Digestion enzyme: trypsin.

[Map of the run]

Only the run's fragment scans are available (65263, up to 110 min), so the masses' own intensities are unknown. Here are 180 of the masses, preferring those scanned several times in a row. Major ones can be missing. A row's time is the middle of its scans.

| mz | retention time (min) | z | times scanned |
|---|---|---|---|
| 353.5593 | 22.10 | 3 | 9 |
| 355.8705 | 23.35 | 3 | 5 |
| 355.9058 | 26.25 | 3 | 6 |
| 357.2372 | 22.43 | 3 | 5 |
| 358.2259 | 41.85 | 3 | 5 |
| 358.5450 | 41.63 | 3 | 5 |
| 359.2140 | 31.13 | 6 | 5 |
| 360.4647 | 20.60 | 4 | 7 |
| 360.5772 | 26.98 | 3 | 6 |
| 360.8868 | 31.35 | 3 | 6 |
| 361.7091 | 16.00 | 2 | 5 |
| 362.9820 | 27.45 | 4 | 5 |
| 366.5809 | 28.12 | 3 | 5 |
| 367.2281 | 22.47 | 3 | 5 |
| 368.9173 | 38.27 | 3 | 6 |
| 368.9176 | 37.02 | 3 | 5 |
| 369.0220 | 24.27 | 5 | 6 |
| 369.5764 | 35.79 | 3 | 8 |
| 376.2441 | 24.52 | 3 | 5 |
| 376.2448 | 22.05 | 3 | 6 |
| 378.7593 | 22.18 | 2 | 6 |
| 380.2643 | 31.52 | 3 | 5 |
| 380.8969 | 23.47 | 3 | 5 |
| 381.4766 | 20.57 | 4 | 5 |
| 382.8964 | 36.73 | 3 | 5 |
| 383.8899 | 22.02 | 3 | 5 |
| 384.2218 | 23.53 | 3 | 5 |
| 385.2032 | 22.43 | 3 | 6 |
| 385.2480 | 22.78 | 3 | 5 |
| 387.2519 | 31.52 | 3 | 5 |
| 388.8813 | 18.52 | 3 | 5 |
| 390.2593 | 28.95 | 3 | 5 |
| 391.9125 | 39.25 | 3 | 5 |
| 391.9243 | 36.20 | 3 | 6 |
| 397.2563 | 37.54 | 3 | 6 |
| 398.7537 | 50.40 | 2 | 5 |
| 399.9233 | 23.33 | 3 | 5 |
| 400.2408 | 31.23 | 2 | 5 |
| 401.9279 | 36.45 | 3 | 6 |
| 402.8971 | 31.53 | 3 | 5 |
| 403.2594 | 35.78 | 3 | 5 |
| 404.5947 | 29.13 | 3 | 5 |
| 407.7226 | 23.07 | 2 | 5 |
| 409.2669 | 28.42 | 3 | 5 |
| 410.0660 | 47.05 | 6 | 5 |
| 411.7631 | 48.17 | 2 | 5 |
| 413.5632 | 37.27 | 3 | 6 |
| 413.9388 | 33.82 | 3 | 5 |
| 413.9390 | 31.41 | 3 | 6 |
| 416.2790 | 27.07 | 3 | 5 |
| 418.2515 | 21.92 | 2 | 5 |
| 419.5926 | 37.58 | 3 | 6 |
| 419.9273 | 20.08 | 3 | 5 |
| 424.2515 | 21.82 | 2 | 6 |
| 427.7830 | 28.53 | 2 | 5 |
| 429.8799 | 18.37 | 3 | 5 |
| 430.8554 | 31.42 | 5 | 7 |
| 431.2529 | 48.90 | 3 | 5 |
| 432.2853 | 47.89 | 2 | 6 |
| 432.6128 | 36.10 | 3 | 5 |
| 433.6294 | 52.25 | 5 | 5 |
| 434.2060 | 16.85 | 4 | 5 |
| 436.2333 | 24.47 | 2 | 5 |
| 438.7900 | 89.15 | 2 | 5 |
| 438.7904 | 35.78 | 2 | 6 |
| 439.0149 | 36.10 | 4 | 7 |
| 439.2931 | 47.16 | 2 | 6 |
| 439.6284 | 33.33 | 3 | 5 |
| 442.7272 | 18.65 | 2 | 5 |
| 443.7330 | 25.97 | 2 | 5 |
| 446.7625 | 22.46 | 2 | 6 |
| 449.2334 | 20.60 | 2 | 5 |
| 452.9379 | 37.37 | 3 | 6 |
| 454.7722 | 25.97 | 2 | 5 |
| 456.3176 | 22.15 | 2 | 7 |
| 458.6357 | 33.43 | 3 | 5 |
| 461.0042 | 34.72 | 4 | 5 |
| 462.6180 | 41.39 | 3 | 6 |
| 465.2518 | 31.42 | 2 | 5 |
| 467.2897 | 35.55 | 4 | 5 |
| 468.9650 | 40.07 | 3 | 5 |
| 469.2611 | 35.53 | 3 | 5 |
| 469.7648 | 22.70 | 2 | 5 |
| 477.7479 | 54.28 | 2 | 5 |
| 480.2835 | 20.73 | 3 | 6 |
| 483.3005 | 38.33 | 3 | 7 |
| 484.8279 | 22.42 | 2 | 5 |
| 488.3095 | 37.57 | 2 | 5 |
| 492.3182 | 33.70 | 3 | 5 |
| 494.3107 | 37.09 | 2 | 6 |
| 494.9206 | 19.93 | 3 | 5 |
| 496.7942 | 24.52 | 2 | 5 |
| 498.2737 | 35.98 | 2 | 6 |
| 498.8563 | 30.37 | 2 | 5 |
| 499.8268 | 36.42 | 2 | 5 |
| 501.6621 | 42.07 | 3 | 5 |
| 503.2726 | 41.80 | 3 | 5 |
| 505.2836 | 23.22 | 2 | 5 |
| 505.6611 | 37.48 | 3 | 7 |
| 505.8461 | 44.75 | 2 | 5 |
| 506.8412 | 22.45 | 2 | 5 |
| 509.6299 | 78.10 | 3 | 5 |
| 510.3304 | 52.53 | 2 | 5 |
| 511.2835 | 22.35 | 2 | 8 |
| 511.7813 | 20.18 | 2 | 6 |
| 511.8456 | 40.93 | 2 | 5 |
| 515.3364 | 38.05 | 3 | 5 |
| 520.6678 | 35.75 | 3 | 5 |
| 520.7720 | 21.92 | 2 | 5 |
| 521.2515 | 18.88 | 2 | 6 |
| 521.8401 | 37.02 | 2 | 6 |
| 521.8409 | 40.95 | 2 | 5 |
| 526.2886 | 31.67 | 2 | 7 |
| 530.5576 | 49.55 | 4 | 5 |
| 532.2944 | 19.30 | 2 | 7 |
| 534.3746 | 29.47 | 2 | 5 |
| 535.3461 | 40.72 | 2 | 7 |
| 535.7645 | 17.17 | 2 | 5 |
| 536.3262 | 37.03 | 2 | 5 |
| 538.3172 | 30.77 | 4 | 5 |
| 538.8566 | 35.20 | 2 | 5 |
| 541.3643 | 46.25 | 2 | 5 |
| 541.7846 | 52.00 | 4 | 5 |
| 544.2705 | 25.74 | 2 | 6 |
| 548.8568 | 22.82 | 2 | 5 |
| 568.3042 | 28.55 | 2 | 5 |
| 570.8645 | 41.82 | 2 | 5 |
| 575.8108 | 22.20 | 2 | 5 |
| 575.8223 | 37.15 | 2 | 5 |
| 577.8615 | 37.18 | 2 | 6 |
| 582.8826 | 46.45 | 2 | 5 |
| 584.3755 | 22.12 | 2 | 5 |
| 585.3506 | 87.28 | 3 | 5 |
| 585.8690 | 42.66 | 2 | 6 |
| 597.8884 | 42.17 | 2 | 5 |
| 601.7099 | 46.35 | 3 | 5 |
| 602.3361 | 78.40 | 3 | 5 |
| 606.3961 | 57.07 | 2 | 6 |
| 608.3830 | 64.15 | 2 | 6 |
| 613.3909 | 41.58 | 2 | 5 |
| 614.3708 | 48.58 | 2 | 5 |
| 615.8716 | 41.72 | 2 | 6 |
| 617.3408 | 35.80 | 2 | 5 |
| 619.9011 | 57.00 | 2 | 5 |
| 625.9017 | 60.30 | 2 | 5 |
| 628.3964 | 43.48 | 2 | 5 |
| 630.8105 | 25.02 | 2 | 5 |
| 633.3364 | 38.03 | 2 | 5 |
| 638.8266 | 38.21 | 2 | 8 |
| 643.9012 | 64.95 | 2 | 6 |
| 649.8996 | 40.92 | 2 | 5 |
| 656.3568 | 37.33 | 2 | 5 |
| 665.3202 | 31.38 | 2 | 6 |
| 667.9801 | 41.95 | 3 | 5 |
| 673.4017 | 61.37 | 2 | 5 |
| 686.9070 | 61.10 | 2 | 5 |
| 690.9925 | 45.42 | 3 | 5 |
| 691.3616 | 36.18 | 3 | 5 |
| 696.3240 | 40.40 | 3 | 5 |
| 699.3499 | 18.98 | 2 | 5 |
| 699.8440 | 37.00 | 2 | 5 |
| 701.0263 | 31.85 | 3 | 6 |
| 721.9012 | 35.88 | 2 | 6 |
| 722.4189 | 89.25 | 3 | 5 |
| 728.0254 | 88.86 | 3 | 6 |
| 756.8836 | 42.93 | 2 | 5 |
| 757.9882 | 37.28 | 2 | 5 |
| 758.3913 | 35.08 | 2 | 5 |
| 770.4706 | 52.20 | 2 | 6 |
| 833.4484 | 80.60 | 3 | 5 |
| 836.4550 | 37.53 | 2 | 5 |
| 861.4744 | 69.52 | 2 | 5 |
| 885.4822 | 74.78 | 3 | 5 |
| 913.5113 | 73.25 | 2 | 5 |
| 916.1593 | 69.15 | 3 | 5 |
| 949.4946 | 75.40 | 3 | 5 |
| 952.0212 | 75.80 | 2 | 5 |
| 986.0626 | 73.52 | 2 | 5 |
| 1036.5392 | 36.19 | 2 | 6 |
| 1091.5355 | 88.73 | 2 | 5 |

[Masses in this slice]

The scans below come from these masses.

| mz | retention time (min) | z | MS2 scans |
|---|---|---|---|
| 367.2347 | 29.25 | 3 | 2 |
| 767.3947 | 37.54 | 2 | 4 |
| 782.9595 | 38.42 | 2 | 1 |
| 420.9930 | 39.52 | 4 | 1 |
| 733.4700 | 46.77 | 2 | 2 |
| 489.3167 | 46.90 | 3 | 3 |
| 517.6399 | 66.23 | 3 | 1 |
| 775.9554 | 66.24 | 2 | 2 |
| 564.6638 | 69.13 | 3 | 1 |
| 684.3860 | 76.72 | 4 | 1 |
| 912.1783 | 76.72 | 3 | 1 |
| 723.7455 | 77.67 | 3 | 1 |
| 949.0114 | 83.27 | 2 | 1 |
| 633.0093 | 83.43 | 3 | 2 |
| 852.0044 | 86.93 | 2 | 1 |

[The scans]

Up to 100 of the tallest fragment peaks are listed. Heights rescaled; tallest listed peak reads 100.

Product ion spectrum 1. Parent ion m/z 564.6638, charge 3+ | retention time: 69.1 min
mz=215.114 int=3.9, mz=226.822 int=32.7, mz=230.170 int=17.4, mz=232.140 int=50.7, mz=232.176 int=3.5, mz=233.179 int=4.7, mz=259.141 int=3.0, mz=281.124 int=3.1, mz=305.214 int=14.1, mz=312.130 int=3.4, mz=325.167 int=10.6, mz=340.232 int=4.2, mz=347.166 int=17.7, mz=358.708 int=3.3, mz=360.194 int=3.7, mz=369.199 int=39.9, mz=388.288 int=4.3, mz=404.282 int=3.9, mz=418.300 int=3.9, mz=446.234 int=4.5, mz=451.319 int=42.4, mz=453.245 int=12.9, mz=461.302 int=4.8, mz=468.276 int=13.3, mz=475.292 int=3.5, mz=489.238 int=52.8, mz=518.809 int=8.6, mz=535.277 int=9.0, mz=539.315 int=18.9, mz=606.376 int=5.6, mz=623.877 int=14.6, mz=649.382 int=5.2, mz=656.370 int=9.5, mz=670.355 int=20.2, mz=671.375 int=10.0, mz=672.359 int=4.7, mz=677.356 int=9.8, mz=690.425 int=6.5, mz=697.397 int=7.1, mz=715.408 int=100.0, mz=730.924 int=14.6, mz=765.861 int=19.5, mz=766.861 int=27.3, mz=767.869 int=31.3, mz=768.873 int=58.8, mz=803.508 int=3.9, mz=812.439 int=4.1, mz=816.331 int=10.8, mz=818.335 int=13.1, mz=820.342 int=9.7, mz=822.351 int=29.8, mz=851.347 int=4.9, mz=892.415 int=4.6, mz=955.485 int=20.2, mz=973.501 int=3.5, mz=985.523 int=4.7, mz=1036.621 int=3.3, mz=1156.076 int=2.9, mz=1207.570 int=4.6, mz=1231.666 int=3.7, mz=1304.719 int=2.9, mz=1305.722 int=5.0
Interpretation: (+304.21)-RFVLESPLVN(+0.98)GR, probability 0.99
Assignments:
- y2-NH3, 215.114
- y2, 232.140
- cleaved tag, 305.214
- y3, 347.166
- y4, 446.234
- b5++, 475.292
- b6++, 518.809
- b8++, 623.877
- y6, 656.370
- b3-NH3, 690.425
- b10++, 730.924
- b4-NH3, 803.508
- y9, 985.523
- y11, 1231.666

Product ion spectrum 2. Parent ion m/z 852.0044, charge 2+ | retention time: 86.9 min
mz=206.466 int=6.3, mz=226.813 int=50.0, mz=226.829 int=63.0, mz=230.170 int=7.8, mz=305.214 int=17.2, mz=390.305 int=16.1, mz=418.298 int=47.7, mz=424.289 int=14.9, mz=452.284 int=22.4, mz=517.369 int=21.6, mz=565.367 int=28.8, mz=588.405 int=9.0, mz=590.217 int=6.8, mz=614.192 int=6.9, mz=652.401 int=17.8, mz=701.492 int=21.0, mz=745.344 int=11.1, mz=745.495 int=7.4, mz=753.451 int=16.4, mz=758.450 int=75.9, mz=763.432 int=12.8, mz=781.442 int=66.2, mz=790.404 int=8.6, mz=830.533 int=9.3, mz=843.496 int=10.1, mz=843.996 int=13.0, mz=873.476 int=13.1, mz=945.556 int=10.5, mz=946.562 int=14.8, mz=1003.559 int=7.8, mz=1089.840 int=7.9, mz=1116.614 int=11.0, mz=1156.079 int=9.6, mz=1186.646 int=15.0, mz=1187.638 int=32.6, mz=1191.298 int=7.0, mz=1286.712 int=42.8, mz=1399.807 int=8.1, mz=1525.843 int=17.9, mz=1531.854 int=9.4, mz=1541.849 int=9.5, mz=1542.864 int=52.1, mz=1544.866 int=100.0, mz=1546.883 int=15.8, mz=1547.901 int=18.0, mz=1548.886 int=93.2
Interpretation: (+304.21)-LVALEDGVSLLNR, probability 0.99
Assignments:
- cleaved tag, 305.214
- a1, 390.305
- b1, 418.298
- b2, 517.369
- b3, 588.405
- b4, 701.492
- y7, 758.450
- b5, 830.533
- p-NH3++, 843.496
- p-NH3++ iso1, 843.996
- y8, 873.476
- b6, 945.556
- y11, 1186.646

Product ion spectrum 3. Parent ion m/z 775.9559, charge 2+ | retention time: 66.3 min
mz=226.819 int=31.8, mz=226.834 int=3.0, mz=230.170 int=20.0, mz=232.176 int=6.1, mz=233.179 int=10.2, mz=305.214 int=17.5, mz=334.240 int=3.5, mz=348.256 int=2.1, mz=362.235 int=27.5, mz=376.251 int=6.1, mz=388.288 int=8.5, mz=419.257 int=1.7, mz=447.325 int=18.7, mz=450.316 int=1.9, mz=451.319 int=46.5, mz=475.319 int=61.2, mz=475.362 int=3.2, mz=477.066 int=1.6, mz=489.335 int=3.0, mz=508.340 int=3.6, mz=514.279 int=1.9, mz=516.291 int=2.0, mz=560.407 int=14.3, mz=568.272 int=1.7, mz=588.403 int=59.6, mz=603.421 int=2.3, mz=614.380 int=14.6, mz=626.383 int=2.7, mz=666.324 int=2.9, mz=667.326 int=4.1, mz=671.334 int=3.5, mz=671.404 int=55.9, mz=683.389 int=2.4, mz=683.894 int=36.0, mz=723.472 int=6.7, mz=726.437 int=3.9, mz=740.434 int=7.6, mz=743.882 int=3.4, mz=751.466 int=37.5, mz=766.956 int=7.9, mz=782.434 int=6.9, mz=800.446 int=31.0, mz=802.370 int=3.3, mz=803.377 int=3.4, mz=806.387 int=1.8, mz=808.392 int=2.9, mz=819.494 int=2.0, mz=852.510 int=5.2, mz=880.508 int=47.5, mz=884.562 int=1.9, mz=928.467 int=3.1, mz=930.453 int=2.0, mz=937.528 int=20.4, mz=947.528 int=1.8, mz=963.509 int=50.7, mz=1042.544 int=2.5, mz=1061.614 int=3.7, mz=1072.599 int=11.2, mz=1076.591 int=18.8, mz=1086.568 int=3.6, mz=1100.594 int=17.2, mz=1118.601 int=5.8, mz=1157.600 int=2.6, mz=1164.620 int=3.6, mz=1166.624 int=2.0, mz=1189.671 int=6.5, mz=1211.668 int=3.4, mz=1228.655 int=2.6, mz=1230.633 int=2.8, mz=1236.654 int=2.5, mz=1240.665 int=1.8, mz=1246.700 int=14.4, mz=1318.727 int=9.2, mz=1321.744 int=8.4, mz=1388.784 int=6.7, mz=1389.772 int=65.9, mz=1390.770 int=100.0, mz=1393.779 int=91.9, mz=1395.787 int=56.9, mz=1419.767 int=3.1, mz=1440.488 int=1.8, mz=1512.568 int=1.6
Interpretation: (+304.21)-GLIYEGYK(+304.21), probability 0.99
Assignments:
- cleaved tag, 305.214
- a1, 334.240
- b1, 362.235
- a2, 447.325
- y1, 451.319
- b2, 475.319
- a3, 560.407
- b3, 588.403
- y2, 614.380
- y3, 671.404
- a4, 723.472
- b4, 751.466
- p-H2O++, 766.956
- y4-H2O, 782.434
- y4, 800.446
- a5, 852.510
- b5, 880.508
- b6, 937.528
- y5, 963.509
- a7, 1072.599
- y6, 1076.591
- b7, 1100.594
- y7, 1189.671

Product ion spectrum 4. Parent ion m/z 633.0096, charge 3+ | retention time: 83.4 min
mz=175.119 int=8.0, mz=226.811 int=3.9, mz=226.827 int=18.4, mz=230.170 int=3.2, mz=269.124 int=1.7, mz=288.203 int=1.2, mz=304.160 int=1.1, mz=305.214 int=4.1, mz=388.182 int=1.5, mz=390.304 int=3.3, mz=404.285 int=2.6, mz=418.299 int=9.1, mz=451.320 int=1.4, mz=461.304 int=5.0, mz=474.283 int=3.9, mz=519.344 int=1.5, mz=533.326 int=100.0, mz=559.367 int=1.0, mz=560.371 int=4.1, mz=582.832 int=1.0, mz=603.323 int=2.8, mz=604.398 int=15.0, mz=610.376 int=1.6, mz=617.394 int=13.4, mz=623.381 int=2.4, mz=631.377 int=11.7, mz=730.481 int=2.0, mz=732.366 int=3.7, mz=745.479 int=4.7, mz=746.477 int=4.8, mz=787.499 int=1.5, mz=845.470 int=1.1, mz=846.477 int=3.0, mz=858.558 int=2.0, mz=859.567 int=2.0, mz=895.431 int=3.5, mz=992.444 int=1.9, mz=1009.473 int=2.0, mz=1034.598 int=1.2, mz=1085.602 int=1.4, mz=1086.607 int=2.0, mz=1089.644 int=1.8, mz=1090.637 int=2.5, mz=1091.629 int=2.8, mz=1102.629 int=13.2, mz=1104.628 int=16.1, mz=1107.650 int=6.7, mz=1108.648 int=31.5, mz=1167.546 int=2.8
Interpretation: (+304.21)-VGVGLGTNYEEWLR, probability 0.99
Assignments:
- y1, 175.119
- y2, 288.203
- cleaved tag, 305.214
- b1, 404.285
- b2, 461.304
- y3, 474.283
- b3, 560.371
- y4, 603.323
- b4, 617.394
- b5, 730.481
- y5, 732.366
- b6, 787.499
- y6, 895.431
- y7-NH3, 992.444
- y7, 1009.473
- y9, 1167.546
Looks chimeric with: (+304.21)-IVDLLTER (2+), giving y2 304.160, y5 631.377, b4 745.479, y7 845.470, b5 858.558

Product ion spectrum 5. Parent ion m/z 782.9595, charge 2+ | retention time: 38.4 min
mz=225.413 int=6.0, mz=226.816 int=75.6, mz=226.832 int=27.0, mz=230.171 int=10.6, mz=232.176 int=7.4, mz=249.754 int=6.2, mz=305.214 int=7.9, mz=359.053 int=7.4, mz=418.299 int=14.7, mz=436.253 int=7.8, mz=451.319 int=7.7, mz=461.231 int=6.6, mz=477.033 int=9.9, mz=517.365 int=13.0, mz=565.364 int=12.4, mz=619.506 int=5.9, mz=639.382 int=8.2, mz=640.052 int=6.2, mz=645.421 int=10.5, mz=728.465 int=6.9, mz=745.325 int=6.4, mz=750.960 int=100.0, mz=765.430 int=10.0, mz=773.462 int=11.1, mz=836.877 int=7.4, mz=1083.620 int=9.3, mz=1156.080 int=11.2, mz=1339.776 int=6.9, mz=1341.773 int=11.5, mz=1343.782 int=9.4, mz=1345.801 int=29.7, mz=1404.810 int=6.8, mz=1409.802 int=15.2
Interpretation: (+304.21)-IVQM(+15.99)HANK(+304.21), probability 0.90
Assignments:
- cleaved tag, 305.214
- b1, 418.299
- y1, 451.319
- b2, 517.365
- y2, 565.364
- b3, 645.421
- b4-CH4SO, 728.465
- p-CH4SO++, 750.960
- y4, 773.462
- y7-CH4SO, 1083.620

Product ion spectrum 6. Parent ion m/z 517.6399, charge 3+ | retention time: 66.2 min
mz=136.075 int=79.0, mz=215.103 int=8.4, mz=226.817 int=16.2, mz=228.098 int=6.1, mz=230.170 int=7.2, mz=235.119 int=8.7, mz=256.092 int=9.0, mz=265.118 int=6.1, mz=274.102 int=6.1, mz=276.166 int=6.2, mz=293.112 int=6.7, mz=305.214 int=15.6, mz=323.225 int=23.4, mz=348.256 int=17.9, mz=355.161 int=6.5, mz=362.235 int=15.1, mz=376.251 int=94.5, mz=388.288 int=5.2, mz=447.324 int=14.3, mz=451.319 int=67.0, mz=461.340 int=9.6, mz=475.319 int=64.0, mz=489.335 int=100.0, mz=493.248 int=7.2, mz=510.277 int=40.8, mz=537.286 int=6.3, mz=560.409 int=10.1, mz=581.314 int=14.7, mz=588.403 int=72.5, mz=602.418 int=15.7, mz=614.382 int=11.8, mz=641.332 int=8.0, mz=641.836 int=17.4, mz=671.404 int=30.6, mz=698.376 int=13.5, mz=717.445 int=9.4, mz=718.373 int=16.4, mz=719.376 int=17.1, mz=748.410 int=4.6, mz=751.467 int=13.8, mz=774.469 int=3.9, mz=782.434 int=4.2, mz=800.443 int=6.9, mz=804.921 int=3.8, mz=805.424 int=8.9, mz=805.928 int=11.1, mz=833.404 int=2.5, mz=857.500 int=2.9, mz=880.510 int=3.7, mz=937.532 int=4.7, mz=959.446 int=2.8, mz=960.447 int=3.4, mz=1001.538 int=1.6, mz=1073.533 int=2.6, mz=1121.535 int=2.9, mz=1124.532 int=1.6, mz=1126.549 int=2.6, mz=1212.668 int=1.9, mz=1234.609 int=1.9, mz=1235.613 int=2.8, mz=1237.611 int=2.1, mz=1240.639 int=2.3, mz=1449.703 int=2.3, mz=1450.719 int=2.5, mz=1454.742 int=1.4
The same neutral mass as scan 3, at another charge and at about the same time. The peaks in common include scan 3's b3, b4, b5, b6, y1, y2, y3 and y4.
Interpretation: (+304.21)-GLIYEGYK(+304.21), probability 0.99
Assignments:
- Y immonium, 136.075
- int YE-CO, 265.118
- int YE, 293.112
- cleaved tag, 305.214
- b1, 362.235
- a2, 447.324
- y1, 451.319
- b2, 475.319
- a3, 560.409
- b3, 588.403
- y2, 614.382
- y3, 671.404
- b4, 751.467
- y4-H2O, 782.434
- y4, 800.443
- b5, 880.510
- b6, 937.532

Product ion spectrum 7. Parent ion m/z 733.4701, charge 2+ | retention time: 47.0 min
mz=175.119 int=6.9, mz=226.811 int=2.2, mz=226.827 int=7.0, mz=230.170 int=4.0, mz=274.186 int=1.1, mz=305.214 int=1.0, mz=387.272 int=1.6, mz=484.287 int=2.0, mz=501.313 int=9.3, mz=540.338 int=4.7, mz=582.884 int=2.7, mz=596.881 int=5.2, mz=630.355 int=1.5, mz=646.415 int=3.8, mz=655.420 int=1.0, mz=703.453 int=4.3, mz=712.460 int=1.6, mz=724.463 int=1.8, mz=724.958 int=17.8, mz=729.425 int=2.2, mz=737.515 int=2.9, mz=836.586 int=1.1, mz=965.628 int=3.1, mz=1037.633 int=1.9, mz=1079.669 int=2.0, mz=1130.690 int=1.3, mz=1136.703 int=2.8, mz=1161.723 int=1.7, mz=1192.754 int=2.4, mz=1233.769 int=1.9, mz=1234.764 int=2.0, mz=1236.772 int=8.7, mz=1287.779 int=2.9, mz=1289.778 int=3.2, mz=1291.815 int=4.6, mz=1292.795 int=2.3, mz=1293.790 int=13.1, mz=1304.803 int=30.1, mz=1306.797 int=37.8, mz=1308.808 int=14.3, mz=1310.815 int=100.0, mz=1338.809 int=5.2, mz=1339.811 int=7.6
Interpretation: (+304.21)-K(+304.21)VENIVR, probability 0.99
Assignments:
- y1, 175.119
- y2, 274.186
- cleaved tag, 305.214
- y3, 387.272
- y4-NH3, 484.287
- y4, 501.313
- b4++, 540.338
- b5++, 596.881
- y5, 630.355
- b6++, 646.415
- p-H2O++, 724.463
- p-NH3++, 724.958
- y6, 729.425
- b1, 737.515
- b2, 836.586
- b3, 965.628
- b4, 1079.669
- b5, 1192.754
- b6, 1291.815

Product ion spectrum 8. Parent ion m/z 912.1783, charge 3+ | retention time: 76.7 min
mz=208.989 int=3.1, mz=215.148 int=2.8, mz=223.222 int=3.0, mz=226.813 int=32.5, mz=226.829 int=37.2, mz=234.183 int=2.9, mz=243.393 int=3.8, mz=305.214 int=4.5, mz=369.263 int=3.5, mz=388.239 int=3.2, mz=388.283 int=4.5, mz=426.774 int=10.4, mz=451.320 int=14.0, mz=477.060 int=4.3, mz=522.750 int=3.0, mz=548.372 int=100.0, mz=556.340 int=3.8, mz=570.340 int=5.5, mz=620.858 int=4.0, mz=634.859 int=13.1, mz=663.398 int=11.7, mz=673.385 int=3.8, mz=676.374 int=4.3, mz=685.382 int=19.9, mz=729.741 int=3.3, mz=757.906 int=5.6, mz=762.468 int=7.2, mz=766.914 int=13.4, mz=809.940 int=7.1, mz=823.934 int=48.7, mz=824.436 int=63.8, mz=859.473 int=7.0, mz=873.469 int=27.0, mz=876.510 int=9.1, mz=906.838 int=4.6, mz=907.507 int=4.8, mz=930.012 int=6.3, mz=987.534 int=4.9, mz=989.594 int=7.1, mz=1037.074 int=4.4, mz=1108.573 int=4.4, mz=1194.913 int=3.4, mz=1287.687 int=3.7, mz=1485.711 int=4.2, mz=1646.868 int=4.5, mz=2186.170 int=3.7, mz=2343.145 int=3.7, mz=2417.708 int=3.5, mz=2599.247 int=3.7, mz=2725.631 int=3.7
Interpretation: (+304.21)-K(+304.21)DTWETYNVLNVDPK(+304.21), probability 0.99
Assignments:
- cleaved tag, 305.214
- b1++, 369.263
- b2++, 426.774
- y1, 451.320
- y2, 548.372
- b4++, 570.340
- b5++, 634.859
- y3, 663.398
- b6-H2O++, 676.374
- b6++, 685.382
- b7-H2O++, 757.906
- y4, 762.468
- b7++, 766.914
- b8++, 823.934
- b8++ iso1, 824.436
- b9++, 873.469
- y5, 876.510
- b10++, 930.012
- y6, 989.594
- b8, 1646.868

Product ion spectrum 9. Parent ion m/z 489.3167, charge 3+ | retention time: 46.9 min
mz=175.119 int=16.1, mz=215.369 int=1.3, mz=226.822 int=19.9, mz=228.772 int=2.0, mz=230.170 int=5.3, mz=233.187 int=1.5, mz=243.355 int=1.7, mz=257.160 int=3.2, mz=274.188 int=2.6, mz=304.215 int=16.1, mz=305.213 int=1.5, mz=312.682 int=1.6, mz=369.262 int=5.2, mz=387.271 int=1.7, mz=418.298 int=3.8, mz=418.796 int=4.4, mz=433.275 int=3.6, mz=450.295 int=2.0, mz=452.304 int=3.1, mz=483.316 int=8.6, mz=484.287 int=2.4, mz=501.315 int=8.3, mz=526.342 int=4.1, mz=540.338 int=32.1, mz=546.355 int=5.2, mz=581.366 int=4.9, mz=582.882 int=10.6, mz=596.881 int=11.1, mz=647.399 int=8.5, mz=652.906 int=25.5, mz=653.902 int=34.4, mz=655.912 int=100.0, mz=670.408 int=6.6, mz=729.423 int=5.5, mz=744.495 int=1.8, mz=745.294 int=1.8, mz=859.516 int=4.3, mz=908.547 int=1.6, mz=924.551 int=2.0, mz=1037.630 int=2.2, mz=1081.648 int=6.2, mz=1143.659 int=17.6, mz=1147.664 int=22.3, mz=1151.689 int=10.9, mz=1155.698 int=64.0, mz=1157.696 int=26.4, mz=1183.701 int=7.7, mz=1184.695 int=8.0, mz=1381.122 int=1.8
Same neutral mass as scan 7, in a different charge state and at about the same time. Recurring here: that scan's b4++, b5++, y1, y2, y3, y4 and y6.
Interpretation: (+304.21)-K(+304.21)VENIVR, probability 0.99
Assignments:
- y1, 175.119
- y2-NH3, 257.160
- y2, 274.188
- cleaved tag, 305.213
- b1++, 369.262
- y3, 387.271
- b2++, 418.796
- b3++, 483.316
- y4-NH3, 484.287
- y4, 501.315
- b4++, 540.338
- b5++, 596.881
- y6, 729.423

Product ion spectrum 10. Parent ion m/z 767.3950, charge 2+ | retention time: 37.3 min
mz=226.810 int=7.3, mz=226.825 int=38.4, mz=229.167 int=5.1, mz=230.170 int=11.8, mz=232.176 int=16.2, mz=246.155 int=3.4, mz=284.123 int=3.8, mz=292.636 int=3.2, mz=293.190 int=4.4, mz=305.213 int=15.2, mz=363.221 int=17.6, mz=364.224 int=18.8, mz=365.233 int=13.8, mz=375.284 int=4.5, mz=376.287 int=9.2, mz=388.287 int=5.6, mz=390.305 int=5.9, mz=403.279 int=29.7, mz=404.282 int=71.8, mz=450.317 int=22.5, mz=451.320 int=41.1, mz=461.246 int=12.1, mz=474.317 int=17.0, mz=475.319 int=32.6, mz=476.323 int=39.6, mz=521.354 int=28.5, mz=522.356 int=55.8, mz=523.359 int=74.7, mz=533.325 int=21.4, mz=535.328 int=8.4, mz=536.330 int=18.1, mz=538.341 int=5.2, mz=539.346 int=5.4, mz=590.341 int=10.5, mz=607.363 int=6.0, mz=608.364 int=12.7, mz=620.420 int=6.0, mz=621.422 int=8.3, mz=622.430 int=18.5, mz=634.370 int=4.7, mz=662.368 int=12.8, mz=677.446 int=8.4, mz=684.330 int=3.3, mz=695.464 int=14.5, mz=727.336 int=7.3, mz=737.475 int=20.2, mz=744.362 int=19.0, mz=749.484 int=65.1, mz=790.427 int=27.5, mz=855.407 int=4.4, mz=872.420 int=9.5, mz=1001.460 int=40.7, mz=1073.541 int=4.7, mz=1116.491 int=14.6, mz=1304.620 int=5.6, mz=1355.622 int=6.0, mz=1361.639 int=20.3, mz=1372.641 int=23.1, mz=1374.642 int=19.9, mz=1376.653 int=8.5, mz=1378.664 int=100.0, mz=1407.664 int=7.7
Interpretation: (+304.21)-LDEQPGETNAR, probability 0.99
Assignments:
- y2, 246.155
- cleaved tag, 305.213
- a1, 390.305
- y4, 461.246
- b2, 533.325
- a3, 634.370
- b3, 662.368
- y7-NH3, 727.336
- y7, 744.362
- b4, 790.427
- y8, 872.420
- y9, 1001.460
- b7, 1073.541
- y10, 1116.491

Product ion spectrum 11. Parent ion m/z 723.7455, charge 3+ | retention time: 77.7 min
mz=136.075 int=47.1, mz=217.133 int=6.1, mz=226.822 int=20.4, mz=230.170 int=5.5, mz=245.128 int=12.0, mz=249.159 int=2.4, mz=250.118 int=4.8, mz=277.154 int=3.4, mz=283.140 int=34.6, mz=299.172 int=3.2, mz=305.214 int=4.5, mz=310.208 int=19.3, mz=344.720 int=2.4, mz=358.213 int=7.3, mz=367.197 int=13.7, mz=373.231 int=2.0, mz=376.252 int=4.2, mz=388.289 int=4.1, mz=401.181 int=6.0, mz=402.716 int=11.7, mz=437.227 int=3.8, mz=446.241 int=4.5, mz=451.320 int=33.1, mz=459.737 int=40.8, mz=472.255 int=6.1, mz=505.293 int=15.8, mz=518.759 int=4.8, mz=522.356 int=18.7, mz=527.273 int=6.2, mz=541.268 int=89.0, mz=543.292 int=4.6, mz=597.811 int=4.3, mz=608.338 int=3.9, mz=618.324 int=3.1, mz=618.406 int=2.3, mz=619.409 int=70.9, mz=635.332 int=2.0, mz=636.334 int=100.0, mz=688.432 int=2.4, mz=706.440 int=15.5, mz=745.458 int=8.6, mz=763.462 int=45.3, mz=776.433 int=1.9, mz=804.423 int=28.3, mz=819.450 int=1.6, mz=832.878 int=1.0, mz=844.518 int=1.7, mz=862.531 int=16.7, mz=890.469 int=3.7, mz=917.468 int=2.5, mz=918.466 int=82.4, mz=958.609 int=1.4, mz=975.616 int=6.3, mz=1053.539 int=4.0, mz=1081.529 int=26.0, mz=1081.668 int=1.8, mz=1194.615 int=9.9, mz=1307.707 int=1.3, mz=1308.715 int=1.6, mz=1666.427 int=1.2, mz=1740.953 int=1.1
Interpretation: (+304.21)-AEMPANYLIVGSPAK(+304.21), probability 0.99
Assignments:
- Y immonium, 136.075
- int YL-CO, 249.159
- int YL, 277.154
- int PAN, 283.140
- cleaved tag, 305.214
- y3++, 310.208
- y4-H2O++, 344.720
- y5-H2O++, 373.231
- b1, 376.252
- y1, 451.320
- b2, 505.293
- y2, 522.356
- a3, 608.338
- b3-H2O, 618.324
- y3, 619.409
- b3, 636.334
- y4-H2O, 688.432
- y4, 706.440
- y5-H2O, 745.458
- y5, 763.462
- a5, 776.433
- b5, 804.423
- y6-H2O, 844.518
- y6, 862.531
- a6, 890.469
- b6, 918.466
- y7, 975.616
- a7, 1053.539
- b7, 1081.529
- b8, 1194.615
- b9, 1307.707
- b9 iso1, 1308.715

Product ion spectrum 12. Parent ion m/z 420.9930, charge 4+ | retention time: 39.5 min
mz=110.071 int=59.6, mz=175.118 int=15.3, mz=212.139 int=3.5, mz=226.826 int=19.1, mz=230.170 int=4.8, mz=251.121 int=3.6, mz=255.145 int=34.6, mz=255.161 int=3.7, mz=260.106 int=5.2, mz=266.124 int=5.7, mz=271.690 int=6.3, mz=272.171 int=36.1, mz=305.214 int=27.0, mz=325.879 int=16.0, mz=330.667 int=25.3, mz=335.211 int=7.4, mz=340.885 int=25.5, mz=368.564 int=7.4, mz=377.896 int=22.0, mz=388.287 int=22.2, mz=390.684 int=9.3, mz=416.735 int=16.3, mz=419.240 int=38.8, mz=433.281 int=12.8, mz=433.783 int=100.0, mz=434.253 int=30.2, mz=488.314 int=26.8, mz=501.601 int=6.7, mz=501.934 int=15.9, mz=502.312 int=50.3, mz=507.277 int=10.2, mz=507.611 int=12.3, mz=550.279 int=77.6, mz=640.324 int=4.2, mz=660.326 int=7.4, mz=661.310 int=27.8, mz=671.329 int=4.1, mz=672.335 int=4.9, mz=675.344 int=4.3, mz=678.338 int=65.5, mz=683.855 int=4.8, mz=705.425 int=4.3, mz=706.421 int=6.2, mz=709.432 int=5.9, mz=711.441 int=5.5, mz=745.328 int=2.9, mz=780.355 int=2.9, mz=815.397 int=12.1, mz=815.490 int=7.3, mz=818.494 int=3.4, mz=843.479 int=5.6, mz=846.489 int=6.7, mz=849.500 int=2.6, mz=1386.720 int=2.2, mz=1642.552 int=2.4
Interpretation: (+304.21)-EK(+304.21)HQMFPR, probability 0.99
Assignments:
- H immonium, 110.071
- y1, 175.118
- y2-NH3, 255.145
- int QM, 260.106
- int HQ, 266.124
- y2, 272.171
- cleaved tag, 305.214
- b3+++, 335.211
- b4+++, 377.896
- p-NH3++++, 416.735
- y3, 419.240
- b2++, 433.783
- b1, 434.253
- b3++, 502.312
- y4, 550.279
- y5-NH3, 661.310
- y5, 678.338
- y6, 815.397

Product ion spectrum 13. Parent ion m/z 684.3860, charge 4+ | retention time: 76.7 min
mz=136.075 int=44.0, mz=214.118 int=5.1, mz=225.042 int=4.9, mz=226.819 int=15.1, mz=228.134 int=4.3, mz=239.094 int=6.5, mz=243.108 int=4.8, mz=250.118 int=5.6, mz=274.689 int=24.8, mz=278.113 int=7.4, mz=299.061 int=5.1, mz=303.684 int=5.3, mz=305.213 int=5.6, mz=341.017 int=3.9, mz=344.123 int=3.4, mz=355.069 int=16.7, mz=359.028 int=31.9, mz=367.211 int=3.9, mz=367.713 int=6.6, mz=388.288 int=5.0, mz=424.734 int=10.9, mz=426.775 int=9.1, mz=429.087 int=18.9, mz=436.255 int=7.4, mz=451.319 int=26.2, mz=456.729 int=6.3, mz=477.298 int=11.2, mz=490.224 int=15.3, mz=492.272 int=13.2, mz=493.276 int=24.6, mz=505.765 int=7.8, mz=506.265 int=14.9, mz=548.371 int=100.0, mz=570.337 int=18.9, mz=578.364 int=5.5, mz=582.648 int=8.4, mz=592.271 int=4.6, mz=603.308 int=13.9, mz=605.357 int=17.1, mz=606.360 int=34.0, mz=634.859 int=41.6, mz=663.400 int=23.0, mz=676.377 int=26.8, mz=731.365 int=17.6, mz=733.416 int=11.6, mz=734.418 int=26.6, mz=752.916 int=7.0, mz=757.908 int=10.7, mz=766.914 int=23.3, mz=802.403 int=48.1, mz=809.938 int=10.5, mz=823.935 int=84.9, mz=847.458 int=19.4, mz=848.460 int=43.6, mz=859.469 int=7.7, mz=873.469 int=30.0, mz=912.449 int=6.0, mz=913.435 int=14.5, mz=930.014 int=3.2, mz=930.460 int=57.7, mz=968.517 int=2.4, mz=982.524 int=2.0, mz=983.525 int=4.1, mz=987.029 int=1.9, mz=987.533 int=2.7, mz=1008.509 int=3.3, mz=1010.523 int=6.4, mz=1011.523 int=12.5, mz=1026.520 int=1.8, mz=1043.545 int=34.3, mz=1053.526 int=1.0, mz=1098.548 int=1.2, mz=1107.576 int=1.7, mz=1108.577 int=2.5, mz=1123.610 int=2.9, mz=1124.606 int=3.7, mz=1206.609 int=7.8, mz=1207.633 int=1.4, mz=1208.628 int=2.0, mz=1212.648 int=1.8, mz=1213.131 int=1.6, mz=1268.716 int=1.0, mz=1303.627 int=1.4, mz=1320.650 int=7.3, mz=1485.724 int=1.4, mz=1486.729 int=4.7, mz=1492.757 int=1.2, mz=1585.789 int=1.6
Same neutral mass as scan 8, at another charge and at about the same time. Shared peaks include that scan's b5++, b7++, b8++, b9++, b10++, y1, y2 and y3.
Interpretation: (+304.21)-K(+304.21)DTWETYNVLNVDPK(+304.21), probability 0.99
Assignments:
- Y immonium, 136.075
- int NV, 214.118
- int LN, 228.134
- int YN-CO, 250.118
- y2++, 274.689
- int YN, 278.113
- cleaved tag, 305.213
- b2++, 426.775
- y1, 451.319
- b3++, 477.298
- y2, 548.371
- b4++, 570.337
- b5++, 634.859
- y3, 663.400
- b6-H2O++, 676.377
- b7-H2O++, 757.908
- b7++, 766.914
- b8++, 823.935
- b9++, 873.469
- b10++, 930.014
- b11++, 987.029
- b11++ iso1, 987.533
- b5, 1268.716
Looks chimeric with: (+304.21)-MGLQNYLQAQIREEG (3+), giving y4 490.224, b2 493.276, y5 603.308, b3 606.360, y6 731.365, b4 734.418, y7 802.403, b5 848.460, y8 930.460, b6 1011.523, y9 1043.545, b7 1124.606, y10 1206.609, y11 1320.650

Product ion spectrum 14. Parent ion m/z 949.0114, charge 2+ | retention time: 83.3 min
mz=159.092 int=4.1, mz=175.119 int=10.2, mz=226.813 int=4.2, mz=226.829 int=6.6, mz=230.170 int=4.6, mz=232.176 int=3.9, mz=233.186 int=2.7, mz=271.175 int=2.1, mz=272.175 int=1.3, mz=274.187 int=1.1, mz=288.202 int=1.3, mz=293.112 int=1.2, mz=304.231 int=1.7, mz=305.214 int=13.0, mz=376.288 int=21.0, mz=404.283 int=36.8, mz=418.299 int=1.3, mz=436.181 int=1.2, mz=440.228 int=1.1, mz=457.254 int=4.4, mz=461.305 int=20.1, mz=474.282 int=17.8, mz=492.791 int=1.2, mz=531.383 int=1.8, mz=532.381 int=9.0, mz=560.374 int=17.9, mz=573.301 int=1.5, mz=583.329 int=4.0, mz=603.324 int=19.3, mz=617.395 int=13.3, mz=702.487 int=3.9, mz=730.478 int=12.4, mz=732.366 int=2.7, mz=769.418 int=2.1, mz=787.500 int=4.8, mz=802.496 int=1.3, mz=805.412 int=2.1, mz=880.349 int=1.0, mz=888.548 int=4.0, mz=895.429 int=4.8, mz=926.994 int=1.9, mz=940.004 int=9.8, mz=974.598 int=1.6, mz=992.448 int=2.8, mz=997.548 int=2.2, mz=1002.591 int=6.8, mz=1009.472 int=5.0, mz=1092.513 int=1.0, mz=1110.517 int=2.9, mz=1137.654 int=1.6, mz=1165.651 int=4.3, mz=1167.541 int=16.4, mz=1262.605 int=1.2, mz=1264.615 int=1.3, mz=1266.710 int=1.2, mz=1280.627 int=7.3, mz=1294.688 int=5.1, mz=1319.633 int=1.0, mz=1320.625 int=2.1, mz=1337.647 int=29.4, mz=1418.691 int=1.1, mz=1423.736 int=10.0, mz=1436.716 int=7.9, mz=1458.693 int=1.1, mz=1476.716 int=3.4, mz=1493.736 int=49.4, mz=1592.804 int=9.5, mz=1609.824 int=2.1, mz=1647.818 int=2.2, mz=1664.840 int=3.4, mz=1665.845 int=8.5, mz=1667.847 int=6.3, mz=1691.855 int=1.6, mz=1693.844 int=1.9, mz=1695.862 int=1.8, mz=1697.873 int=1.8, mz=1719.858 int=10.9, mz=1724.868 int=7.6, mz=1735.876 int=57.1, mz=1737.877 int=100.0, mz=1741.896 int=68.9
The same neutral mass as scan 4, at another charge and at about the same time. Shared peaks include scan 4's y1, y2, y3, y4, y5, y6, y7 and y9.
Interpretation: (+304.21)-VGVGLGTNYEEWLR, probability 0.99
Assignments:
- W immonium, 159.092
- y1, 175.119
- y2-NH3, 271.175
- y2, 288.202
- int YE, 293.112
- cleaved tag, 305.214
- a1, 376.288
- b1, 404.283
- int GTNY, 436.181
- y3-NH3, 457.254
- b2, 461.305
- y3, 474.282
- a3, 532.381
- b3, 560.374
- y4, 603.324
- b4, 617.395
- a5, 702.487
- b5, 730.478
- y5, 732.366
- b6, 787.500
- b7, 888.548
- y6, 895.429
- p-H2O++, 940.004
- a8, 974.598
- y7-NH3, 992.448
- b8, 1002.591
- y7, 1009.472
- y8-H2O, 1092.513
- y8, 1110.517
- a9, 1137.654
- b9, 1165.651
- y9, 1167.541
- y10-H2O, 1262.605
- y10, 1280.627
- b10, 1294.688
- y11-H2O, 1319.633
- y11-NH3, 1320.625
- y11, 1337.647
- b11, 1423.736
- y12, 1436.716
- y13-NH3, 1476.716
- y13, 1493.736
- b12, 1609.824

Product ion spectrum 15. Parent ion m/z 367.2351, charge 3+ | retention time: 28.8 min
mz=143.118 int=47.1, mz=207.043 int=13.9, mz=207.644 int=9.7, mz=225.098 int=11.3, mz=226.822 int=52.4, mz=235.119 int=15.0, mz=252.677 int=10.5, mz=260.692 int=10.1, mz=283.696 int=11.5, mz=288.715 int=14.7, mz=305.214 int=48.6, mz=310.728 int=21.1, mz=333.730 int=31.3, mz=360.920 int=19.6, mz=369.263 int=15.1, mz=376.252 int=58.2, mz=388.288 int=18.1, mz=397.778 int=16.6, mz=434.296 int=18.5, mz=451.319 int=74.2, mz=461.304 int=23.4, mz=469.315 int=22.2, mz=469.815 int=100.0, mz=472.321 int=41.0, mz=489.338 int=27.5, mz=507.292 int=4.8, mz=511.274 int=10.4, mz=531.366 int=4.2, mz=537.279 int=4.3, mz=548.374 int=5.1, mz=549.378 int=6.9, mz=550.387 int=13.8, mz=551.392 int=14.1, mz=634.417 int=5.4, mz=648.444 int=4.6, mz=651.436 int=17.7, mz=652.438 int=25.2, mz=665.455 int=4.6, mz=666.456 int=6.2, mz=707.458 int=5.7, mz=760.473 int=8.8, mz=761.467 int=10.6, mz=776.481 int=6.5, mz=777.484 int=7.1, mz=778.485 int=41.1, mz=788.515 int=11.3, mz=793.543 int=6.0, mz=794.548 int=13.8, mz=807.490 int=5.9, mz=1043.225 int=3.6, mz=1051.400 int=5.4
Interpretation: unassigned

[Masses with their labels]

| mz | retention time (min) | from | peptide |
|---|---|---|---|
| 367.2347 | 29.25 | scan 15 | no label |
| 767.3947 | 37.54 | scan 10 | (+304.21)-LDEQPGETNAR |
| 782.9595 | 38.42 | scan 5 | (+304.21)-IVQM(+15.99)HANK(+304.21) |
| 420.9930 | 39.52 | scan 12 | (+304.21)-EK(+304.21)HQMFPR |
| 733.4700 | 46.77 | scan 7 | (+304.21)-K(+304.21)VENIVR |
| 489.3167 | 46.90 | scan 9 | (+304.21)-K(+304.21)VENIVR |
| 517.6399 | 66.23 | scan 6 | (+304.21)-GLIYEGYK(+304.21) |
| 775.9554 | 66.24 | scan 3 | (+304.21)-GLIYEGYK(+304.21) |
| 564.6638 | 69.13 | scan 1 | (+304.21)-RFVLESPLVN(+0.98)GR |
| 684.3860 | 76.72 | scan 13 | (+304.21)-K(+304.21)DTWETYNVLNVDPK(+304.21) |
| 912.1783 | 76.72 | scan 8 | (+304.21)-K(+304.21)DTWETYNVLNVDPK(+304.21) |
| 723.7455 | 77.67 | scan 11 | (+304.21)-AEMPANYLIVGSPAK(+304.21) |
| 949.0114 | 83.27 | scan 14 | (+304.21)-VGVGLGTNYEEWLR |
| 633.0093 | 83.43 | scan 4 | (+304.21)-VGVGLGTNYEEWLR |
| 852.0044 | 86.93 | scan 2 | (+304.21)-LVALEDGVSLLNR |